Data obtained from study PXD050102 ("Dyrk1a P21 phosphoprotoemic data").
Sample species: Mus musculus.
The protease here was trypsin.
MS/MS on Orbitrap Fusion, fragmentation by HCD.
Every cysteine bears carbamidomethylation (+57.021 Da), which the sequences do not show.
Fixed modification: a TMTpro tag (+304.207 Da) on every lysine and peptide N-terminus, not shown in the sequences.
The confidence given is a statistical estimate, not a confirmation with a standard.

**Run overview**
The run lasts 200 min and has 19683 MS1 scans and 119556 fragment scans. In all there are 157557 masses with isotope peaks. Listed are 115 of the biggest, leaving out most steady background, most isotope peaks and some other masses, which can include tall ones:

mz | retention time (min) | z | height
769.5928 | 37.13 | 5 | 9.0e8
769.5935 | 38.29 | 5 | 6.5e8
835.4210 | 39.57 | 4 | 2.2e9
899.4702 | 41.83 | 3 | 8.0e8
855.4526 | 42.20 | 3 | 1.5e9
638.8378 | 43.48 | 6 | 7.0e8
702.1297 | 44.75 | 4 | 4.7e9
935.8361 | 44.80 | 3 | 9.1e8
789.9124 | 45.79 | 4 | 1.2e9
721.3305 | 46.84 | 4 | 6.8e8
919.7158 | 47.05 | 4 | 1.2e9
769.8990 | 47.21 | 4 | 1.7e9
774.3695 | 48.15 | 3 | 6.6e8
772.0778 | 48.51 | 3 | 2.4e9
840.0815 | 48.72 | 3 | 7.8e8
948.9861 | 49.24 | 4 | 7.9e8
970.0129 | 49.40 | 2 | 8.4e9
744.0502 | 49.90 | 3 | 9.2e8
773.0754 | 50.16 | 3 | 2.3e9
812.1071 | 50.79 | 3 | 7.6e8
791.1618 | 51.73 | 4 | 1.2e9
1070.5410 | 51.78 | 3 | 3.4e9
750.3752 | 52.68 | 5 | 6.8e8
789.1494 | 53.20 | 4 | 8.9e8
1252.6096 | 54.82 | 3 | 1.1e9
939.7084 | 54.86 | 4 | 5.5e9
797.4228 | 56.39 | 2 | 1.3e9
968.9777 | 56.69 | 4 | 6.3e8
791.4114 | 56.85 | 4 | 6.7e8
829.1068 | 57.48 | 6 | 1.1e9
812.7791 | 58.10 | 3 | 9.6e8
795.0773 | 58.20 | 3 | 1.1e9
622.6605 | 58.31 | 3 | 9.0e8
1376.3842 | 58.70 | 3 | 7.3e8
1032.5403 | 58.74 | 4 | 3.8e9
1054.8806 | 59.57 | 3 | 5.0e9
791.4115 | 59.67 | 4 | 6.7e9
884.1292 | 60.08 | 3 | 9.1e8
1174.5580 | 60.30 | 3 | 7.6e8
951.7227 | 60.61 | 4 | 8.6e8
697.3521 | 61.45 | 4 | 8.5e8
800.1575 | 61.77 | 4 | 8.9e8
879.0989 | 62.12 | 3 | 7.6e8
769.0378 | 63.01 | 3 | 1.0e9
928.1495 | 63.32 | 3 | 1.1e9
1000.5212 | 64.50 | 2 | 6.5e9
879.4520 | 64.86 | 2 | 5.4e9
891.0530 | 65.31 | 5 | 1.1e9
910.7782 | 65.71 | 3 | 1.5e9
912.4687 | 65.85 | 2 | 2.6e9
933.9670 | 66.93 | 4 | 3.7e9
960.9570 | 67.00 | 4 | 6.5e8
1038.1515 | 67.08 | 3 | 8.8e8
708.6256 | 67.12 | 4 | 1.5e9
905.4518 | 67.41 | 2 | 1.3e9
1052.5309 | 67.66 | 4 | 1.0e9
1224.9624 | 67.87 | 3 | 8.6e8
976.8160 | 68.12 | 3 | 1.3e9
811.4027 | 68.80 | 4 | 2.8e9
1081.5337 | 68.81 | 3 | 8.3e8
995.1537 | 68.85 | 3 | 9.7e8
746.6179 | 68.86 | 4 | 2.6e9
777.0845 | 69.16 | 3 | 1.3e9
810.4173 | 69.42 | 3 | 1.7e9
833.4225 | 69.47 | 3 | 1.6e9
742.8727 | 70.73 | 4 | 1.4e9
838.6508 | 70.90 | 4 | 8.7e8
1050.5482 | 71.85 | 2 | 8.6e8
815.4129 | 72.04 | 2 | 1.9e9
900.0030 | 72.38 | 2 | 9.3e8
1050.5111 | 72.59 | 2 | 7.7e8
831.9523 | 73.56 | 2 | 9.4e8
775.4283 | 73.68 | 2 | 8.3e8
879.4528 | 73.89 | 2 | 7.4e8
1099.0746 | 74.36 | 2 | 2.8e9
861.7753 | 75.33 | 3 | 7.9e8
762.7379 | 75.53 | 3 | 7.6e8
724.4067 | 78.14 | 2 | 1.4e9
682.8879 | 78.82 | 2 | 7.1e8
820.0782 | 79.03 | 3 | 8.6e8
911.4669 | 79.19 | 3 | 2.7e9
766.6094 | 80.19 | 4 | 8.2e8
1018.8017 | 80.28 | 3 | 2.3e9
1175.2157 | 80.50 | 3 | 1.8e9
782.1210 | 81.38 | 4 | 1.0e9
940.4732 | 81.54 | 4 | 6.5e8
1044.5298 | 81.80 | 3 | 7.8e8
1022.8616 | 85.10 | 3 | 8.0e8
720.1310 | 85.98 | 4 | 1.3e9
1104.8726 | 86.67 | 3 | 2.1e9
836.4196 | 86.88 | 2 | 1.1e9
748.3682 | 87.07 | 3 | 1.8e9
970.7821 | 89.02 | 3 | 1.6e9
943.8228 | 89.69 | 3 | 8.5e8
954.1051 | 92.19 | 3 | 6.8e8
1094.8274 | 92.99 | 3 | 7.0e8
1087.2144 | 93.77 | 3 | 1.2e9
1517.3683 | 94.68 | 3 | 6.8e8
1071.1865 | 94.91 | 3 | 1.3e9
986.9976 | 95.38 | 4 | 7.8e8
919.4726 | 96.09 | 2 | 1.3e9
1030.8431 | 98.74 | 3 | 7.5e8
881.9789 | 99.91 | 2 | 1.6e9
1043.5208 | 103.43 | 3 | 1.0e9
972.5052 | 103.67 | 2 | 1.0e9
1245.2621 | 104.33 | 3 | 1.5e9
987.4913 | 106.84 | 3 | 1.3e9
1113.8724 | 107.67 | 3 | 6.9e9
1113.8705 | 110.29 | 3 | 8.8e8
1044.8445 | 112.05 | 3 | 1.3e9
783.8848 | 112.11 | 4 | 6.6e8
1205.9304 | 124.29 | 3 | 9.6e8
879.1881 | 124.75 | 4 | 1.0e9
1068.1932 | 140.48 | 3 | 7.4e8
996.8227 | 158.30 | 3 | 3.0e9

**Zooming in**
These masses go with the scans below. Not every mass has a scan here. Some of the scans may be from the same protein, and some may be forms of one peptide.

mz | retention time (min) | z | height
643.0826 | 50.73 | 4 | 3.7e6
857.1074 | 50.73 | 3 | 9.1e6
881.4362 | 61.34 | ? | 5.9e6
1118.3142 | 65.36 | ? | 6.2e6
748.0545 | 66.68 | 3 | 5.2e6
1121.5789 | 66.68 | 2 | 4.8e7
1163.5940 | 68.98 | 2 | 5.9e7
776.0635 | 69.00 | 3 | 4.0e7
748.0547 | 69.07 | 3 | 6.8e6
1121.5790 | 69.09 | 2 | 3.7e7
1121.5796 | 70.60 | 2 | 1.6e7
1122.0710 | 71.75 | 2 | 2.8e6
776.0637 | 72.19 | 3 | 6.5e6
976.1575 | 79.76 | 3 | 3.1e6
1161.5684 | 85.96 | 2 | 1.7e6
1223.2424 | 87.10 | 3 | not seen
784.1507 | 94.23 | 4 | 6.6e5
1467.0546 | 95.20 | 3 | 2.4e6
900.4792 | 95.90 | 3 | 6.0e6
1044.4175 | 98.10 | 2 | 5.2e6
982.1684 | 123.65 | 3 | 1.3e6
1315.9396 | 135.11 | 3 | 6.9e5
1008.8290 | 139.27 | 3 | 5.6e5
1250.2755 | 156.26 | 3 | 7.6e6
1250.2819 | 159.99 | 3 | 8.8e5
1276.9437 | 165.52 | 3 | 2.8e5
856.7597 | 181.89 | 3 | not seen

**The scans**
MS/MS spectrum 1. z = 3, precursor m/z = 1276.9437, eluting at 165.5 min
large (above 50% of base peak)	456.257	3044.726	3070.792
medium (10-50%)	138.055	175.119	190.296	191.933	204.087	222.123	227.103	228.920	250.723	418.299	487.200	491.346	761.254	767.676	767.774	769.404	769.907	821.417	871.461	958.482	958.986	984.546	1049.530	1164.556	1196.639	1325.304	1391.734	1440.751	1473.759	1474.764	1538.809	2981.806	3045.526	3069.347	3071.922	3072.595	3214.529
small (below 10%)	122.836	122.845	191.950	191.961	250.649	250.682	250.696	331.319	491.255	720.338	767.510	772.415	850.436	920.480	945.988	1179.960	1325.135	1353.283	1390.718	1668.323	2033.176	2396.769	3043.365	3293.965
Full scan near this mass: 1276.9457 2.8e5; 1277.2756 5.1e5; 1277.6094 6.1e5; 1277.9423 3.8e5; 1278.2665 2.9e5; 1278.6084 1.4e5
Best candidate: LQCDVEDIIT[Phospho]PEPETS[Phospho]PPFPDLSSQLPPSR
How sure: 75%
Also possible: LQCDVEDIIT[Phospho]PEPET[Phospho]SPPFPDLSSQLPPSR (10%)
The peaks do not settle the modification site.
Interpreted peaks, assuming the first:
y1	175.119
b1	418.299
y4	456.257
y14++	769.404
y14++ isotope	769.907
b4	821.417
y8	871.461
b5	920.480
y9	984.546
b6	1049.530
b7	1164.556
y11	1196.639
b9	1390.718
y13	1440.751
b10-H3PO4	1473.759
b10-H3PO4 isotope	1474.764

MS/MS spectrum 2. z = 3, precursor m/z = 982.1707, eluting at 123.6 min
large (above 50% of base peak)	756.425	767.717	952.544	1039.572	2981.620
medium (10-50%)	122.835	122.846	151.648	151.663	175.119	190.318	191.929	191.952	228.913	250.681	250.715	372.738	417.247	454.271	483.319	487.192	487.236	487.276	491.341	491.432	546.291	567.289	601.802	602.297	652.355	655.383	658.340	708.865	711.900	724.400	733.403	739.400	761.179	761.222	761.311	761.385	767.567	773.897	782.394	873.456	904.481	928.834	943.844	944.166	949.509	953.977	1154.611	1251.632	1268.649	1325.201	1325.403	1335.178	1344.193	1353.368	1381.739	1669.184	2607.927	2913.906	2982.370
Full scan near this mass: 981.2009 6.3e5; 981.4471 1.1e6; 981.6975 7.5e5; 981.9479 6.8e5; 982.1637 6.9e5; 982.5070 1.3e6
Best candidate: IRTS[Phospho]YQSLTELNDSPVPLELER
How sure: 80%
Also possible: IRT[Phospho]SYQSLTELNDSPVPLELER (20%)
The peaks do not settle the modification site.
Interpreted peaks, assuming the first:
y1	175.119
b4-H3PO4++	372.738
y3	417.247
b5-H3PO4++	454.271
y4	546.291
b6++	567.289
b7-H2O++	601.802
b7-NH3++	602.297
b8-H2O++	658.340
b9-H2O++	708.865
b10-H3PO4++	733.403
y6-NH3	739.400
y6	756.425
b10++	782.394
b13-H3PO4++	904.481
precursor-H3PO4+++	949.509
y8	952.544
y9	1039.572
y10	1154.611
y11-NH3	1251.632
y11	1268.649
y12	1381.739

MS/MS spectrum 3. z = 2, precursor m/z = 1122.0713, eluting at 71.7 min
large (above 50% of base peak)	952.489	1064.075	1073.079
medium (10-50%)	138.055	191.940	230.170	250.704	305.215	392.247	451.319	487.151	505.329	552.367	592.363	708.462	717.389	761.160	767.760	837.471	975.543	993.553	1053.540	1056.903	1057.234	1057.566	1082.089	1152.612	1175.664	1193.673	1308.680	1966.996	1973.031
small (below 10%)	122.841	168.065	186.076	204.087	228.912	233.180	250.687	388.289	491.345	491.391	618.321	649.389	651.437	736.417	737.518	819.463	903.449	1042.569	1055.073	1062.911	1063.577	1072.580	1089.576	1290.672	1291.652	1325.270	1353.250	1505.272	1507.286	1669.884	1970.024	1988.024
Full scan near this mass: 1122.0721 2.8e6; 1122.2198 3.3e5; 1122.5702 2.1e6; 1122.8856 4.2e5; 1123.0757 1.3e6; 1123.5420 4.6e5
Best candidate: SLSGSTN[Deamidated]T[Phospho]VSSEGVTK
How sure: 65%
Also possible: SLSGSTNTVS[Phospho]SEGVTK isolated at M+1 (15%); SLSGSTNTVSS[Phospho]EGVTK isolated at M+1 (10%)
Interpreted peaks, assuming the first:
whole tag	305.215
b1	392.247
y1	451.319
b2	505.329
y2	552.367
b3	592.363
b4	649.389
y3	651.437
y4	708.462
b5	736.417
b6-H2O	819.463
b6	837.471
b7	952.489
y7-H2O	993.553
precursor-H3PO4++	1073.079
y9-H3PO4	1193.673
y9	1291.652
b11-H3PO4	1308.680

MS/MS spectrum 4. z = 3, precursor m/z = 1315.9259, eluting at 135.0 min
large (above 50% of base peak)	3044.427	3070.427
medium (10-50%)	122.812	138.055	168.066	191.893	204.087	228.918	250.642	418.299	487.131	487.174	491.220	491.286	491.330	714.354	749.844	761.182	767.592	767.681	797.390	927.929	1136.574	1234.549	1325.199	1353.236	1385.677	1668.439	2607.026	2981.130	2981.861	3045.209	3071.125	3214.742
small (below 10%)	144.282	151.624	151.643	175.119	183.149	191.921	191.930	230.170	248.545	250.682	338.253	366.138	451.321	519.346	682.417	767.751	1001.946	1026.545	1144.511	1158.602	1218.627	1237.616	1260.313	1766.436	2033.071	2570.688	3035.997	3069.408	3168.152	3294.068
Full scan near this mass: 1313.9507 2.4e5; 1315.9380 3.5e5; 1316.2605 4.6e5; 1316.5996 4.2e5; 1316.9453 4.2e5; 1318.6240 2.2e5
Best candidate: LTYSQEM[Oxidation]CDNIQDM[Oxidation]LGDLFTPIET[Phospho]PEAQNR
How sure: 90%
Interpreted peaks:
y1	175.119
b1	418.299
b2	519.346
b3	682.417
y6	714.354
y7-H3PO4	797.390
b6	1026.545
y10-H3PO4	1136.574
y10	1234.549
y11-H3PO4	1237.616

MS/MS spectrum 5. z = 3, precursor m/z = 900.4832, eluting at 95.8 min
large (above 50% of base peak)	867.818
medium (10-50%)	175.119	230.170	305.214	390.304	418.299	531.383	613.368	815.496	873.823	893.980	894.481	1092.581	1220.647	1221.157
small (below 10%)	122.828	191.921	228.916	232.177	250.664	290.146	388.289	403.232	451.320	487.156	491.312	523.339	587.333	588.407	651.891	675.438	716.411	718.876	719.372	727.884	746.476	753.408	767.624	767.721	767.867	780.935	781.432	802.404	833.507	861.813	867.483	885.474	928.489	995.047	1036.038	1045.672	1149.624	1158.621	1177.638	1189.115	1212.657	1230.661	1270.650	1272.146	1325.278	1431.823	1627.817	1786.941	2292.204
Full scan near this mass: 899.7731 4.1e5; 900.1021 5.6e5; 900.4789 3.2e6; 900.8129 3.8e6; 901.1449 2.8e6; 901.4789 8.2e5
Best candidate: ILGSAS[Phospho]PEEEQEKPILDR
How sure: 99%
Interpreted peaks:
y1	175.119
y2	290.146
whole tag	305.214
a1	390.304
y3	403.232
b1	418.299
y6++	523.339
b2	531.383
b3	588.407
y5	613.368
y8++	651.891
b4	675.438
y9++	716.411
b5	746.476
y10++	780.935
y10++ isotope	781.432
b6-H3PO4	815.496
precursor-H3PO4+++	867.818
y12-NH3++	885.474
y12++	893.980
precursor-H2O+++	894.481
y13-H3PO4++	928.489
b13-H3PO4++	995.047
y16-H3PO4++	1036.038
y6	1045.672
y17-H3PO4++	1092.581
y9	1431.823
y12	1786.941

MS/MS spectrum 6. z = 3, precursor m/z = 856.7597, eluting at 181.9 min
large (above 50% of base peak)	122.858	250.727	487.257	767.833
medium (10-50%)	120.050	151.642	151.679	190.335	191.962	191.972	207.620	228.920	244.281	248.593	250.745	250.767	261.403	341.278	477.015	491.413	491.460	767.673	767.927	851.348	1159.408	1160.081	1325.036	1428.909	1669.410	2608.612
Best candidate: no reliable match

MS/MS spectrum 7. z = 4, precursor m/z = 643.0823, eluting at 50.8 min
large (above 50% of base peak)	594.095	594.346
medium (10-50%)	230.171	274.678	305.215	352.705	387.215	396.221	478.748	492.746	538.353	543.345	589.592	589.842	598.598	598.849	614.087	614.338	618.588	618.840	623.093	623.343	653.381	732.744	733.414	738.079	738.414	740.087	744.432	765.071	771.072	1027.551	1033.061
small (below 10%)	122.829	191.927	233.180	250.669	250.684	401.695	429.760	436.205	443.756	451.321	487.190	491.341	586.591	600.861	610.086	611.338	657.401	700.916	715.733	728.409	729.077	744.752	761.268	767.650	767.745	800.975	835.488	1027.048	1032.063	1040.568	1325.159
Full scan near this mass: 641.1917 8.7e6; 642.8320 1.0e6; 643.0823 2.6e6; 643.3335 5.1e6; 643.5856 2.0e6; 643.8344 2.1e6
Best candidate: SRSS[Phospho]S[Phospho]ISSIDKDSK
How sure: 70%
Also possible: SRS[Phospho]SS[Phospho]ISSIDKDSK (20%); S[Phospho]RSSS[Phospho]ISSIDKDSK (5%)
The peaks do not settle the modification site.
Interpreted peaks, assuming the first:
b2++	274.678
whole tag	305.215
b4-H3PO4++	352.705
b4++	401.695
b5-H3PO4++	436.205
y1	451.321
b6-H3PO4++	492.746
y2	538.353
y4++	543.345
y5++	600.861
precursor-H3PO4++++	618.588
precursor-H3PO4++++ isotope	618.840
y3	653.381
y6++	657.401
y7++	700.916
y8++	744.432
y9++	800.975
y10-H3PO4++	835.488

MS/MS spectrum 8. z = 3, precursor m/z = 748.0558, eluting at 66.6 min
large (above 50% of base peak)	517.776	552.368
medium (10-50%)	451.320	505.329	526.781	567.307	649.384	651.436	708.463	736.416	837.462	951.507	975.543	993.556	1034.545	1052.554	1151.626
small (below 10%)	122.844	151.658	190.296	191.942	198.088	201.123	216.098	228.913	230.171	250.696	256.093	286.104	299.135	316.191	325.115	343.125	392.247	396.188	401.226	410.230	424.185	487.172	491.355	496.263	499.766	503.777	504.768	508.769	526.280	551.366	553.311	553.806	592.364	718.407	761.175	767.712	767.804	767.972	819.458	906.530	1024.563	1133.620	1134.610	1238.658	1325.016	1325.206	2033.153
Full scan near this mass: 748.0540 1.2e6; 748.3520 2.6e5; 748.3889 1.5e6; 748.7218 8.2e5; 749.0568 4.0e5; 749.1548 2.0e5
Best candidate: SLSGSTNTVSS[Phospho]EGVTK
How sure: 98%
Interpreted peaks:
TN-H2O internal	198.088
LS internal	201.123
TN internal	216.098
b1	392.247
y1	451.320
b2	505.329
y2	552.368
b3	592.364
b4	649.384
y3	651.436
y4	708.463
b5-H2O	718.407
b5	736.416
b6-H2O	819.458
b6	837.462
y6-H3PO4	906.530
b7	951.507
y7-H3PO4	993.556
a8	1024.563
b8-H2O	1034.545
b8	1052.554
b9-H2O	1133.620
b9	1151.626
b10	1238.658

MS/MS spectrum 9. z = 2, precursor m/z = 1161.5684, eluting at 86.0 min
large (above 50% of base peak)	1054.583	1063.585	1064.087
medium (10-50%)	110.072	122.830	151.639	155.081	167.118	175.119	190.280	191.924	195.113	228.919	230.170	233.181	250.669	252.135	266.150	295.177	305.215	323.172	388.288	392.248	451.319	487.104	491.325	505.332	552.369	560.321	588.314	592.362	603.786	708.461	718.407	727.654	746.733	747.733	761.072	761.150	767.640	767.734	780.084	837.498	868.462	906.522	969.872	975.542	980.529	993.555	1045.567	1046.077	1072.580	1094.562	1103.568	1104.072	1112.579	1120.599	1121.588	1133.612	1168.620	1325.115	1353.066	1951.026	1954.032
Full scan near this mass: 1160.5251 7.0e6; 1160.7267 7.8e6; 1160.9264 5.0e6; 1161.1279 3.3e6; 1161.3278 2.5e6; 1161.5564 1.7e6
Against scan 8, this peptide measures about 79.98 Da heavier. Shared peaks include that scan's b1, b2, b3, y1, y2 and y4.
Best candidate: SLSGS[Phospho]TNTVSS[Phospho]EGVTK
How sure: 65%
Also possible: SLSGST[Phospho]NTVSS[Phospho]EGVTK (20%); SLSGSTNT[Phospho]VSS[Phospho]EGVTK (10%)
The peaks do not settle the modification site.
Interpreted peaks, assuming the first:
whole tag	305.215
b1	392.248
y1	451.319
b2	505.332
y2	552.369
b3	592.362
y4	708.461
b5-H3PO4	718.407
y5	837.498
y6-H3PO4	906.522
y7-H3PO4	993.555
precursor-H3PO4++	1112.579
b9-H3PO4	1133.612

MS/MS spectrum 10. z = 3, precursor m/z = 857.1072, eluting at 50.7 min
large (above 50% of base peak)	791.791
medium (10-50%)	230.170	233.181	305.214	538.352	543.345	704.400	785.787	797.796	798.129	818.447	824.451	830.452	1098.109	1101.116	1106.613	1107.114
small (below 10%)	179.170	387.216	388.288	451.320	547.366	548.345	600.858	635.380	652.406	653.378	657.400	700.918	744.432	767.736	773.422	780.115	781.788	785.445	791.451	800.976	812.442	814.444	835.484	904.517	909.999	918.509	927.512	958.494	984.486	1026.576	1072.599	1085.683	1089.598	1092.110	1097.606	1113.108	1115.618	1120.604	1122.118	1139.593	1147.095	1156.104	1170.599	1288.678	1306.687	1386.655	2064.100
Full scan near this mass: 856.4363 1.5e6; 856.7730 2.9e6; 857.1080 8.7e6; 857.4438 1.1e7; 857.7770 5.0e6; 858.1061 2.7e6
Best candidate: SRSS[Phospho]S[Phospho]ISSIDKDSK
How sure: 80%
Also possible: SRSS[Phospho]SIS[Phospho]SIDKDSK (10%)
The peaks do not settle the modification site.
Interpreted peaks, assuming the first:
whole tag	305.214
y1	451.320
y2	538.352
y4++	543.345
b2	548.345
y5++	600.858
b3	635.380
y3	653.378
y6++	657.400
y7++	700.918
b4-H3PO4	704.400
y8++	744.432
y9++	800.976
precursor-H3PO4+++	824.451
y10-H3PO4++	835.484
b6-H3PO4	984.486
y4	1085.683
b10-H3PO4	1386.655

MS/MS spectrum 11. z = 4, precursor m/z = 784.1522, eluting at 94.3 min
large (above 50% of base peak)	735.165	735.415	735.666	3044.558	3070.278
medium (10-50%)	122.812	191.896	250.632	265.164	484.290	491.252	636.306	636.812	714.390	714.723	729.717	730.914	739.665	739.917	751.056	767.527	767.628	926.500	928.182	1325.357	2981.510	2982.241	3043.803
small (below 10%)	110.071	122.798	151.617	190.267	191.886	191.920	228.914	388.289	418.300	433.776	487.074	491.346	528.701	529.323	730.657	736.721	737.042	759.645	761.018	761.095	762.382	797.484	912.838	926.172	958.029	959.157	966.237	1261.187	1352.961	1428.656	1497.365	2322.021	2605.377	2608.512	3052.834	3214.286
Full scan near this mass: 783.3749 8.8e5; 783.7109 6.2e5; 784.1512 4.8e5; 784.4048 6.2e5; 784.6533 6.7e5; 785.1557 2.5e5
Best candidate: ILGS[Phospho]AS[Phospho]PEEEQEKPILDRPTR
How sure: 90%
Interpreted peaks:
y4++	265.164
b1	418.300
y8++	484.290
y4	529.323
y15+++	714.390
y15+++ isotope	714.723
y13++	958.029

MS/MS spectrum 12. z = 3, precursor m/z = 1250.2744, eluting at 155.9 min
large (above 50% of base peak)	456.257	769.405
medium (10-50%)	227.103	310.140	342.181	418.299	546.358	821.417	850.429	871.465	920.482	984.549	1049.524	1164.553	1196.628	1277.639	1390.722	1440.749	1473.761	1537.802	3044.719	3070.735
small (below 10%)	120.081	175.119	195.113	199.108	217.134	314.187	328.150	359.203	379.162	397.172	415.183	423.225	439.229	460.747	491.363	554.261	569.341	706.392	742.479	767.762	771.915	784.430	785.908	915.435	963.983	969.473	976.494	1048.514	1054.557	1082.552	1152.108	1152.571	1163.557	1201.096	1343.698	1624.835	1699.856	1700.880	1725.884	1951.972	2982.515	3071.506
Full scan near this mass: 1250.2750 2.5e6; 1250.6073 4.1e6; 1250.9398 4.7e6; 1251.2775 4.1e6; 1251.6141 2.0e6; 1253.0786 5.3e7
Best candidate: LQCDVEDIIT[Phospho]PEPETSPPFPDLSSQLPPSR
How sure: 99%
Interpreted peaks:
imm. F	120.081
y1	175.119
PP internal	195.113
PE-CO internal	199.108
PE internal	227.103
PET-H2O internal	310.140
PET internal	328.150
y3-NH3	342.181
y3	359.203
PETS internal	415.183
b1	418.299
y4-NH3	439.229
y4	456.257
b2	546.358
PPFPD internal	554.261
y5	569.341
b3	706.392
y14++	769.405
y7	784.430
b4	821.417
y8	871.465
b5	920.482
y18++	976.494
y9	984.549
b6	1049.524
y10-NH3	1082.552
b7	1164.553
y11	1196.628
b8	1277.639
y12	1343.698
b9	1390.722
y13	1440.749
b10-H3PO4	1473.761
y14	1537.802
y15	1624.835
b12-H3PO4	1699.856
y16	1725.884
y18	1951.972

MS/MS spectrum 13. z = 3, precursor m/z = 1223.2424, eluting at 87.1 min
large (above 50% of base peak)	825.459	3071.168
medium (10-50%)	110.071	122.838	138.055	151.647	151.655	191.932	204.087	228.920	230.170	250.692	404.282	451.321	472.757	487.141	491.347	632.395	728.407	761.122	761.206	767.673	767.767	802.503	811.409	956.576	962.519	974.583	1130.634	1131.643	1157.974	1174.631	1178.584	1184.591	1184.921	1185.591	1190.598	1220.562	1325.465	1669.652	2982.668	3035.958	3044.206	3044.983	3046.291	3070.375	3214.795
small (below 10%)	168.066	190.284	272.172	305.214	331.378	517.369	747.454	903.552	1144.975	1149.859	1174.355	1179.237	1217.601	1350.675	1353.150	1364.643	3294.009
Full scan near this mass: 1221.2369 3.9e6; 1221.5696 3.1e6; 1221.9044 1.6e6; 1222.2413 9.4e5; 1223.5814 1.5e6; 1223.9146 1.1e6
Best candidate: VLDGLTASS[Phospho]PGSGSSSGSN[Deamidated]SGGAGSGSVHPGGTAGLPR
How sure: 85%
Interpreted peaks:
imm. H	110.071
y2	272.172
whole tag	305.214
b1	404.282
y10-H2O++	472.757
b2	517.369
b3	632.395
y8	728.407
b5	802.503
y19++	811.409
y9	825.459
b6	903.552
b7-H2O	956.576
y10	962.519
b7	974.583
b9-H3PO4	1130.634
b9-H3PO4 isotope	1131.643
precursor-H3PO4+++	1190.598
y29++	1220.562

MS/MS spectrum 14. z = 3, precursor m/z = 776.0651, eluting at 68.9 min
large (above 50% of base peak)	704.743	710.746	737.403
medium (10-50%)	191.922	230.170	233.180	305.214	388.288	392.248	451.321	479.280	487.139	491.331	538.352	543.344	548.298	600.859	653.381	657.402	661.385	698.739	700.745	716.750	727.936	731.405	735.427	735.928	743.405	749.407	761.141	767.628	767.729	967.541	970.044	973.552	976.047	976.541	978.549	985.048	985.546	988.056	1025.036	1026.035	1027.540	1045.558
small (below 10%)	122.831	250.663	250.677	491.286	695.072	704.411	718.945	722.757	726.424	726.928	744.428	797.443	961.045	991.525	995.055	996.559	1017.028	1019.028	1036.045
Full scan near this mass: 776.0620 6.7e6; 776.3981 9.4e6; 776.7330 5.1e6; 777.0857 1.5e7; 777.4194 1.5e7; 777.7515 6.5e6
Best candidate: SSS[Phospho]ISS[Phospho]IDKDSK
How sure: 55%
Also possible: SSS[Phospho]IS[Phospho]SIDKDSK (40%)
The peaks do not settle the modification site.
Interpreted peaks, assuming the first:
whole tag	305.214
b1	392.248
y1	451.321
b2	479.280
y2	538.352
y4++	543.344
b3-H3PO4	548.298
y5++	600.859
y3	653.381
y6++	657.402
b4-H3PO4	661.385
y8-H3PO4++	735.427
y8-H3PO4++ isotope	735.928
precursor-H3PO4+++	743.405

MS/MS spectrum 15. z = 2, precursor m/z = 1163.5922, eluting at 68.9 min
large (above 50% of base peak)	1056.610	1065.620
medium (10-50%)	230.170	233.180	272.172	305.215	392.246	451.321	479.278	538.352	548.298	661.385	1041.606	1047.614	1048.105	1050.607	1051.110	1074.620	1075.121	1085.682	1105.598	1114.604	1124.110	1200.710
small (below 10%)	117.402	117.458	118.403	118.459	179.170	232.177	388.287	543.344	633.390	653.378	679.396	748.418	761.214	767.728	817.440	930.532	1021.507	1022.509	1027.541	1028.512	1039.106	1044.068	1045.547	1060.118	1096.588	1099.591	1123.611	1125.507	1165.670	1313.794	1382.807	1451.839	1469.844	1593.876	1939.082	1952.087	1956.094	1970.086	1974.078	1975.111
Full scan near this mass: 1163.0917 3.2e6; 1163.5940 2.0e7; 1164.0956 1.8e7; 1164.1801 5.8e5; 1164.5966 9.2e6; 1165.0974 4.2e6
Best candidate: SSSIS[Phospho]S[Phospho]IDKDSK
How sure: 55%
Also possible: SSS[Phospho]ISS[Phospho]IDKDSK (45%)
The peaks do not settle the modification site.
Interpreted peaks, assuming the first:
whole tag	305.215
b1	392.246
y1	451.321
b2	479.278
y2	538.352
b3-H2O	548.298
y3	653.378
b4-H2O	661.385
b4	679.396
b5-H3PO4	748.418
y4	1085.682
precursor-H3PO4++	1114.604
y5	1200.710
y6	1313.794
y7-H3PO4	1382.807

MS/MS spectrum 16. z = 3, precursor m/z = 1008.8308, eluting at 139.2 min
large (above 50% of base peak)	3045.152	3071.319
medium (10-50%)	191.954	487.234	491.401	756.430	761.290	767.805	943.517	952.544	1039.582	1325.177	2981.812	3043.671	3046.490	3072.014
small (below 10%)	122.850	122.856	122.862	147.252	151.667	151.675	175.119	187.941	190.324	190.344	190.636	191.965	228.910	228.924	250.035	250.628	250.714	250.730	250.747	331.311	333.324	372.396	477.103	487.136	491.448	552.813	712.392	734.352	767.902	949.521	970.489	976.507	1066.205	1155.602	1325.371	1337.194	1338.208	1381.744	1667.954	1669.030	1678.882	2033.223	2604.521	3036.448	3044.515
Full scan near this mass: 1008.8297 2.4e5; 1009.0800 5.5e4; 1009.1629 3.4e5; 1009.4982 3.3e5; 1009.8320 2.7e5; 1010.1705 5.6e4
Best candidate: IRTSY[Phospho]QS[Phospho]LTELNDSPVPLELER
How sure: 15%
Also possible: IRTSY[Phospho]QSLT[Phospho]ELNDSPVPLELER (10%); IRTS[Phospho]Y[Phospho]QSLTELNDSPVPLELER (10%); IRTSYQS[Phospho]LT[Phospho]ELNDSPVPLELER (5%)
The peaks do not settle the modification site.
Interpreted peaks, assuming the first:
y1	175.119
y6	756.430
y8	952.544
y9	1039.582
y12	1381.744

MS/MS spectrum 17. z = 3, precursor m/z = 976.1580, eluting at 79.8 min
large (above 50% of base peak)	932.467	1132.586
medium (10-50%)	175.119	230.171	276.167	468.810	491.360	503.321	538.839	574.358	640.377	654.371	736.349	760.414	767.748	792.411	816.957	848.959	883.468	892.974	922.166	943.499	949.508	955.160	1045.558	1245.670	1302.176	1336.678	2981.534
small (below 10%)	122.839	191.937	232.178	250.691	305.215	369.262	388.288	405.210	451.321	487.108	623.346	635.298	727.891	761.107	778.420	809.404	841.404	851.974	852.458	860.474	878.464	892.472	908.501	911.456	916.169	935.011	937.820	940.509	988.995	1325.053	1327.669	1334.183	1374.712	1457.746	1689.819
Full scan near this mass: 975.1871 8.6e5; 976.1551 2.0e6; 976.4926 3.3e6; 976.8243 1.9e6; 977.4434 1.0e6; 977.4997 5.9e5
Best candidate: KAQS[Phospho]AACM[Oxidation]EISLPVTTEETR
How sure: 99%
Interpreted peaks:
y1	175.119
y2	276.167
whole tag	305.215
b1++	369.262
y3	405.210
b3++	468.810
b4-H3PO4++	503.321
b5-H3PO4++	538.839
b6-H3PO4++	574.358
b6++	623.346
y5	635.298
b7-H3PO4++	654.371
b8-H3PO4++	727.891
y6	736.349
b9-H3PO4++	792.411
b9++	841.404
b10-H3PO4++	848.959
b11-H3PO4++	892.472
b11-H3PO4++ isotope	892.974
y8	932.467
precursor-H3PO4+++	943.499
b12-H2O++	988.995
y9	1045.558
y10	1132.586
y12	1374.712
y13-CH4SO	1457.746

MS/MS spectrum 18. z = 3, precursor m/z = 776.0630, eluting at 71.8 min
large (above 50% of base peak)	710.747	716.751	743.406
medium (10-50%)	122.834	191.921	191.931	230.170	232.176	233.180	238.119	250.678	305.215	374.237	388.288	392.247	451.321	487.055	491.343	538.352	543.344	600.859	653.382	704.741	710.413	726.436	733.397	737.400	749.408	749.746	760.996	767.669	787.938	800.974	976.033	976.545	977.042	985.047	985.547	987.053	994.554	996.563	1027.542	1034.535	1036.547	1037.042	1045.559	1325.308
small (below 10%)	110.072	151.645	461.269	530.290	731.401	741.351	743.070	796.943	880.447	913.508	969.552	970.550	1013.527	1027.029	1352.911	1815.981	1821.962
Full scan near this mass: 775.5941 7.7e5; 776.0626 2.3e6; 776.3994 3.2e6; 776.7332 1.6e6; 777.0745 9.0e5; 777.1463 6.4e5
Best candidate: SS[Phospho]S[Phospho]ISSIDKDSK
How sure: 85%
Interpreted peaks:
whole tag	305.215
b1	392.247
y1	451.321
b2-H3PO4	461.269
y2	538.352
y4++	543.344
y5++	600.859
y3	653.382
b4-H3PO4	741.351
precursor-H3PO4+++	743.406
y9++	800.974

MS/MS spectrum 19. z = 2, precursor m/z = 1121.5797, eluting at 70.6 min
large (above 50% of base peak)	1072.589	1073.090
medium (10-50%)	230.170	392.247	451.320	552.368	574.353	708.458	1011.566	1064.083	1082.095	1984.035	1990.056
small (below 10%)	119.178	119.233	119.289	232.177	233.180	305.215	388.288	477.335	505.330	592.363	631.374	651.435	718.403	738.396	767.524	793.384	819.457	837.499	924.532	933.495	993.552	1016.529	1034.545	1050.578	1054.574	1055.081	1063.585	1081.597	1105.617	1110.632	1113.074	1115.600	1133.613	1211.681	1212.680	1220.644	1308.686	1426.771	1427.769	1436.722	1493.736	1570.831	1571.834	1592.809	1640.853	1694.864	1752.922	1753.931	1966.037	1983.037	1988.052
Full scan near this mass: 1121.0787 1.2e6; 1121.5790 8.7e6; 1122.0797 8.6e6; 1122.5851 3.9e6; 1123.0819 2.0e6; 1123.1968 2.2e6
Same neutral mass as scan 8, in a different charge state, but 4 min later. A modification may sit on another residue here, which would move the fragments between the two sites. Shared peaks include scan 8's b1, b2, y1, y2, y3 and y4.
Best candidate: SLS[Phospho]GSTNTVSSEGVTK
How sure: 50%
Also possible: SLSGS[Phospho]TNTVSSEGVTK (45%)
The peaks do not settle the modification site.
Interpreted peaks, assuming the first:
whole tag	305.215
b1	392.247
y1	451.320
a2	477.335
b2	505.330
y2	552.368
b3-H3PO4	574.353
b4-H3PO4	631.374
y3	651.435
y4	708.458
b5-H3PO4	718.403
b6-H3PO4	819.457
y5	837.499
y6	924.532
b7-H3PO4	933.495
y7-H2O	993.552
y7	1011.566
b8-H3PO4	1034.545
precursor-H3PO4++	1072.589
precursor-H3PO4++ isotope	1073.090
y8	1110.632
precursor-NH3++	1113.074
b9-H3PO4	1133.613
y9	1211.681
y9 isotope	1212.680
b10-H3PO4	1220.644
y10-NH3	1308.686
y11	1426.771
y11 isotope	1427.769
b12-H3PO4	1436.722
b13-H3PO4	1493.736
y13	1570.831
y13 isotope	1571.834
b14-H3PO4	1592.809
y15-H3PO4	1752.922
y15-H3PO4 isotope	1753.931

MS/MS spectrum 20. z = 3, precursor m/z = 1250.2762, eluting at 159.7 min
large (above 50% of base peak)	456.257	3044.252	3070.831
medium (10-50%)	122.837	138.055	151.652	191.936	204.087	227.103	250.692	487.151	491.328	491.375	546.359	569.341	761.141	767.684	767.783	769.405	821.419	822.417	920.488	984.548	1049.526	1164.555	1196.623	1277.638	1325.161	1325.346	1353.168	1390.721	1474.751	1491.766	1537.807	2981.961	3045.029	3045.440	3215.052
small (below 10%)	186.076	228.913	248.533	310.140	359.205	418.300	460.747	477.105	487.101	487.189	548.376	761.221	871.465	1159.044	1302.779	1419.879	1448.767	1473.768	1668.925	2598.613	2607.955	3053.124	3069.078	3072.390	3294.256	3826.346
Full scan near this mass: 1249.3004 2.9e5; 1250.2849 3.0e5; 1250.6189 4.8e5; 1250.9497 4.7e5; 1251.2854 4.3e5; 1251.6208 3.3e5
The same precursor as scan 12, but 4 min later. A modification may sit on another residue here, which would move the fragments between the two sites. Recurring here: that scan's y3, y4, y5, y8, y9, y11, y14 and y14++.
Best candidate: LQCDVEDIITPEPETS[Phospho]PPFPDLSSQLPPSR
How sure: 90%
Also possible: LQCDVEDIITPEPET[Phospho]SPPFPDLSSQLPPSR (10%)
The peaks do not settle the modification site.
Interpreted peaks, assuming the first:
y3	359.205
b1	418.300
y4	456.257
b2	546.359
y5	569.341
y14++	769.405
b4	821.419
b4 isotope	822.417
y8	871.465
b5	920.488
y9	984.548
b6	1049.526
b7	1164.555
y11	1196.623
b8	1277.638
b9	1390.721
b10-H2O	1473.768
b10-NH3	1474.751
b10	1491.766
y14	1537.807

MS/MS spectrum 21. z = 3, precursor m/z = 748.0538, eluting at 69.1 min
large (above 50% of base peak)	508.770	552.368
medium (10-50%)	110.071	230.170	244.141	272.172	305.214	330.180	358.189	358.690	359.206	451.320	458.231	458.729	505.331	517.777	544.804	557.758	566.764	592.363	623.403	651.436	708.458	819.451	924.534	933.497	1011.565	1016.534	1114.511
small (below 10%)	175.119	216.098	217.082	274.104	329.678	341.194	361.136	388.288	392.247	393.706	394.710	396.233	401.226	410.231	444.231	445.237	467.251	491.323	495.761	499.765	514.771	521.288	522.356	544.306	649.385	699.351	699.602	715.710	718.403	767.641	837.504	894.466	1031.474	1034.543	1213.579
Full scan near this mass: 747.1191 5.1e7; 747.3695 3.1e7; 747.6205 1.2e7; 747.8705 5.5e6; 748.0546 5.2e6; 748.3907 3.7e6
Same precursor as scan 8, but 3 min later. A modification may sit on another residue here, which would move the fragments between the two sites. The peaks in common include that scan's b1, b2, b3, b4, y1, y2, y3 and y4.
Best candidate: SLSGS[Phospho]TNTVSSEGVTK
How sure: 85%
Also possible: SLSGST[Phospho]NTVSSEGVTK (10%)
The peaks do not settle the modification site.
Interpreted peaks, assuming the first:
SEG internal	274.104
whole tag	305.214
SSEG internal	361.136
b1	392.247
y1	451.320
b2	505.331
y2	552.368
b3	592.363
b4	649.385
y3	651.436
y4	708.458
b5-H3PO4	718.403
b6-H3PO4	819.451
y5	837.504
y6	924.534
b7-H3PO4	933.497
y7	1011.565
b7	1031.474
b8-H3PO4	1034.543
b8-H2O	1114.511
b9-H2O	1213.579

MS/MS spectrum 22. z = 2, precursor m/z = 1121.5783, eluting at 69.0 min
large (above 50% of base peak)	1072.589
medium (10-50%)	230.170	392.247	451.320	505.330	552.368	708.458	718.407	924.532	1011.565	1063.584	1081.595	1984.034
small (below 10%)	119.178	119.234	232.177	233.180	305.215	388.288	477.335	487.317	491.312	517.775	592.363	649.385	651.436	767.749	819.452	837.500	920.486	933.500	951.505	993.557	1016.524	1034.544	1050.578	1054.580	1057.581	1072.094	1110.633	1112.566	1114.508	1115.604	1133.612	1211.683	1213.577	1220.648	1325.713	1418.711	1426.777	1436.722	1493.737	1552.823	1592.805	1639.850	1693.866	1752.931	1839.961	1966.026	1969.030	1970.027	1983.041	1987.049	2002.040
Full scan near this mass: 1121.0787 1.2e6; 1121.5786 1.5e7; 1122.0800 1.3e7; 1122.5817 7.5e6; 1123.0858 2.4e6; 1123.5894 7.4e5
The same neutral mass as scan 21, in a different charge state and at about the same time. Shared peaks include scan 21's b4, y1, y2, y3, y4, y5, y6 and y7.
Best candidate: SLSGS[Phospho]TNTVSSEGVTK
How sure: 95%
Interpreted peaks:
whole tag	305.215
b1	392.247
y1	451.320
a2	477.335
b2-H2O	487.317
b2	505.330
y2	552.368
b3	592.363
b4	649.385
y3	651.436
y4	708.458
b5-H3PO4	718.407
b6-H3PO4	819.452
y5	837.500
y6	924.532
b7-H3PO4	933.500
y7-H2O	993.557
y7	1011.565
b8-H3PO4	1034.544
precursor-H3PO4++	1072.589
y8	1110.633
precursor-H2O++	1112.566
b8-H2O	1114.508
b9-H3PO4	1133.612
y9	1211.683
b9-H2O	1213.577
b10-H3PO4	1220.648
y10	1325.713
y11	1426.777
b12-H3PO4	1436.722
b13-H3PO4	1493.737
y13-H3PO4	1552.823
b14-H3PO4	1592.805
y14-H3PO4	1639.850
b15-H3PO4	1693.866
y15-H3PO4	1752.931

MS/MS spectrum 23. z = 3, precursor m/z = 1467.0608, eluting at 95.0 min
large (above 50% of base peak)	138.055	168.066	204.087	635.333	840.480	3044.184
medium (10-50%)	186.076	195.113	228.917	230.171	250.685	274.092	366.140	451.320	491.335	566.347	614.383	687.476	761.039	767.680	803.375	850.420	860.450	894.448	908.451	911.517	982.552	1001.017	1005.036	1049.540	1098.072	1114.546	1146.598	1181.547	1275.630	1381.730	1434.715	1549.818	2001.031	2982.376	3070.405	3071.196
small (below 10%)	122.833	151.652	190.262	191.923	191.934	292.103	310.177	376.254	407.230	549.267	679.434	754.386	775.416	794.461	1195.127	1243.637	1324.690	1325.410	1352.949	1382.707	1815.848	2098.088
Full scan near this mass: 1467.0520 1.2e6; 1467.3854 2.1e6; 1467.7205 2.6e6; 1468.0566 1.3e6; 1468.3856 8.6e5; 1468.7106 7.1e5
Best candidate: ASGDPGAGGAS[Phospho]PRAS[Phospho]PLPPPPPPPGAEPAGPGSTAAPEYK
How sure: 90%
Interpreted peaks:
PP internal	195.113
b1	376.254
y1	451.320
PPPGAE internal	549.267
y2	614.383
b4	635.333
y13++	775.416
b15-H3PO4++	803.375
y4	840.480
b7	860.450
b17-H3PO4++	908.451
y5	911.517
y6	982.552
y18++	1001.017
y19++	1049.540
y20++	1098.072
b11-H3PO4	1114.546
y21++	1146.598
y22++	1195.127
y23++	1243.637
y11	1381.730
y13	1549.818
y18	2001.031
y19	2098.088

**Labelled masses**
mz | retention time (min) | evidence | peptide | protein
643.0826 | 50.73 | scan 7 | SRSS[Phospho]S[Phospho]ISSIDKDSK (site uncertain) | Stxbp5l
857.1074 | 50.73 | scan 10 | SRSS[Phospho]S[Phospho]ISSIDKDSK (site uncertain) | Stxbp5l
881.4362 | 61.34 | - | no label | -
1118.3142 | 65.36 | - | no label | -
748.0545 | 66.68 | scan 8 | SLSGSTNTVSS[Phospho]EGVTK | Stxbp5l
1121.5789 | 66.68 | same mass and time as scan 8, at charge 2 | SLSGSTNTVSS[Phospho]EGVTK | Stxbp5l
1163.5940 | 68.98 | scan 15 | SSSIS[Phospho]S[Phospho]IDKDSK (site uncertain) | Stxbp5l
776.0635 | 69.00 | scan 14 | SSS[Phospho]ISS[Phospho]IDKDSK (site uncertain) | Stxbp5l
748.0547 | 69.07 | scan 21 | SLSGS[Phospho]TNTVSSEGVTK (site uncertain) | Stxbp5l
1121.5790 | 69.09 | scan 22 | SLSGS[Phospho]TNTVSSEGVTK | Stxbp5l
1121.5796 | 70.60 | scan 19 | SLS[Phospho]GSTNTVSSEGVTK (site uncertain) | Stxbp5l
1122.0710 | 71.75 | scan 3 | SLSGSTN[Deamidated]T[Phospho]VSSEGVTK (modification uncertain) | Stxbp5l
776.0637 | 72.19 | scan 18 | SS[Phospho]S[Phospho]ISSIDKDSK | Stxbp5l
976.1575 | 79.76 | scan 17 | KAQS[Phospho]AACM[Oxidation]EISLPVTTEETR | Stxbp5l
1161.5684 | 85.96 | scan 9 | SLSGS[Phospho]TNTVSS[Phospho]EGVTK (site uncertain) | Stxbp5l
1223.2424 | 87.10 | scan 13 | VLDGLTASS[Phospho]PGSGSSSGSN[Deamidated]SGGAGSGSVHPGGTAGLPR | Stxbp5l
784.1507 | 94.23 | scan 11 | ILGS[Phospho]AS[Phospho]PEEEQEKPILDRPTR | Szrd1
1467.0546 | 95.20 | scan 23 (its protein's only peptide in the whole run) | ASGDPGAGGAS[Phospho]PRAS[Phospho]PLPPPPPPPGAEPAGPGSTAAPEYK | Rbm15b (rests on one peptide)
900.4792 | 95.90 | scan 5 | ILGSAS[Phospho]PEEEQEKPILDR | Szrd1
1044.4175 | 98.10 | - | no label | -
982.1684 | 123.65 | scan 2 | IRTS[Phospho]YQSLTELNDSPVPLELER (site uncertain) | Stxbp5l
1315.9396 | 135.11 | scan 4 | LTYSQEM[Oxidation]CDNIQDM[Oxidation]LGDLFTPIET[Phospho]PEAQNR | Stxbp5l
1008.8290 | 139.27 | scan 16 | IRTSY[Phospho]QS[Phospho]LTELNDSPVPLELER (only a guess) | Stxbp5l, if the peptide is right
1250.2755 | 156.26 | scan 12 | LQCDVEDIIT[Phospho]PEPETSPPFPDLSSQLPPSR | Stxbp5l
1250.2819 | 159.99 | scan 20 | LQCDVEDIITPEPETS[Phospho]PPFPDLSSQLPPSR (site uncertain) | Stxbp5l
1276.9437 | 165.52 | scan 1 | LQCDVEDIIT[Phospho]PEPETS[Phospho]PPFPDLSSQLPPSR (site uncertain) | Stxbp5l
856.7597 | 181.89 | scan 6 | no label | -

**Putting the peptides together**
- Scans 1, 2, 3, 4, 7, 8, 9, 10, 12, 13, 14, 15, 17, 18, 19, 20, 21 and 22: 8 peptides of Syntaxin-binding protein 5-like (Stxbp5l, Q5DQR4). These scans cover residues 9-46, 558-603, 721-742, 789-808, 815-828 and 1050-1079 of its 1185 residues. Scan 16 may belong here too.
- Scans 5 and 11: 2 peptides of SUZ RNA-binding domain-containing (Szrd1, Q6NXN1). These scans cover residues 102-122 of its 152 residues.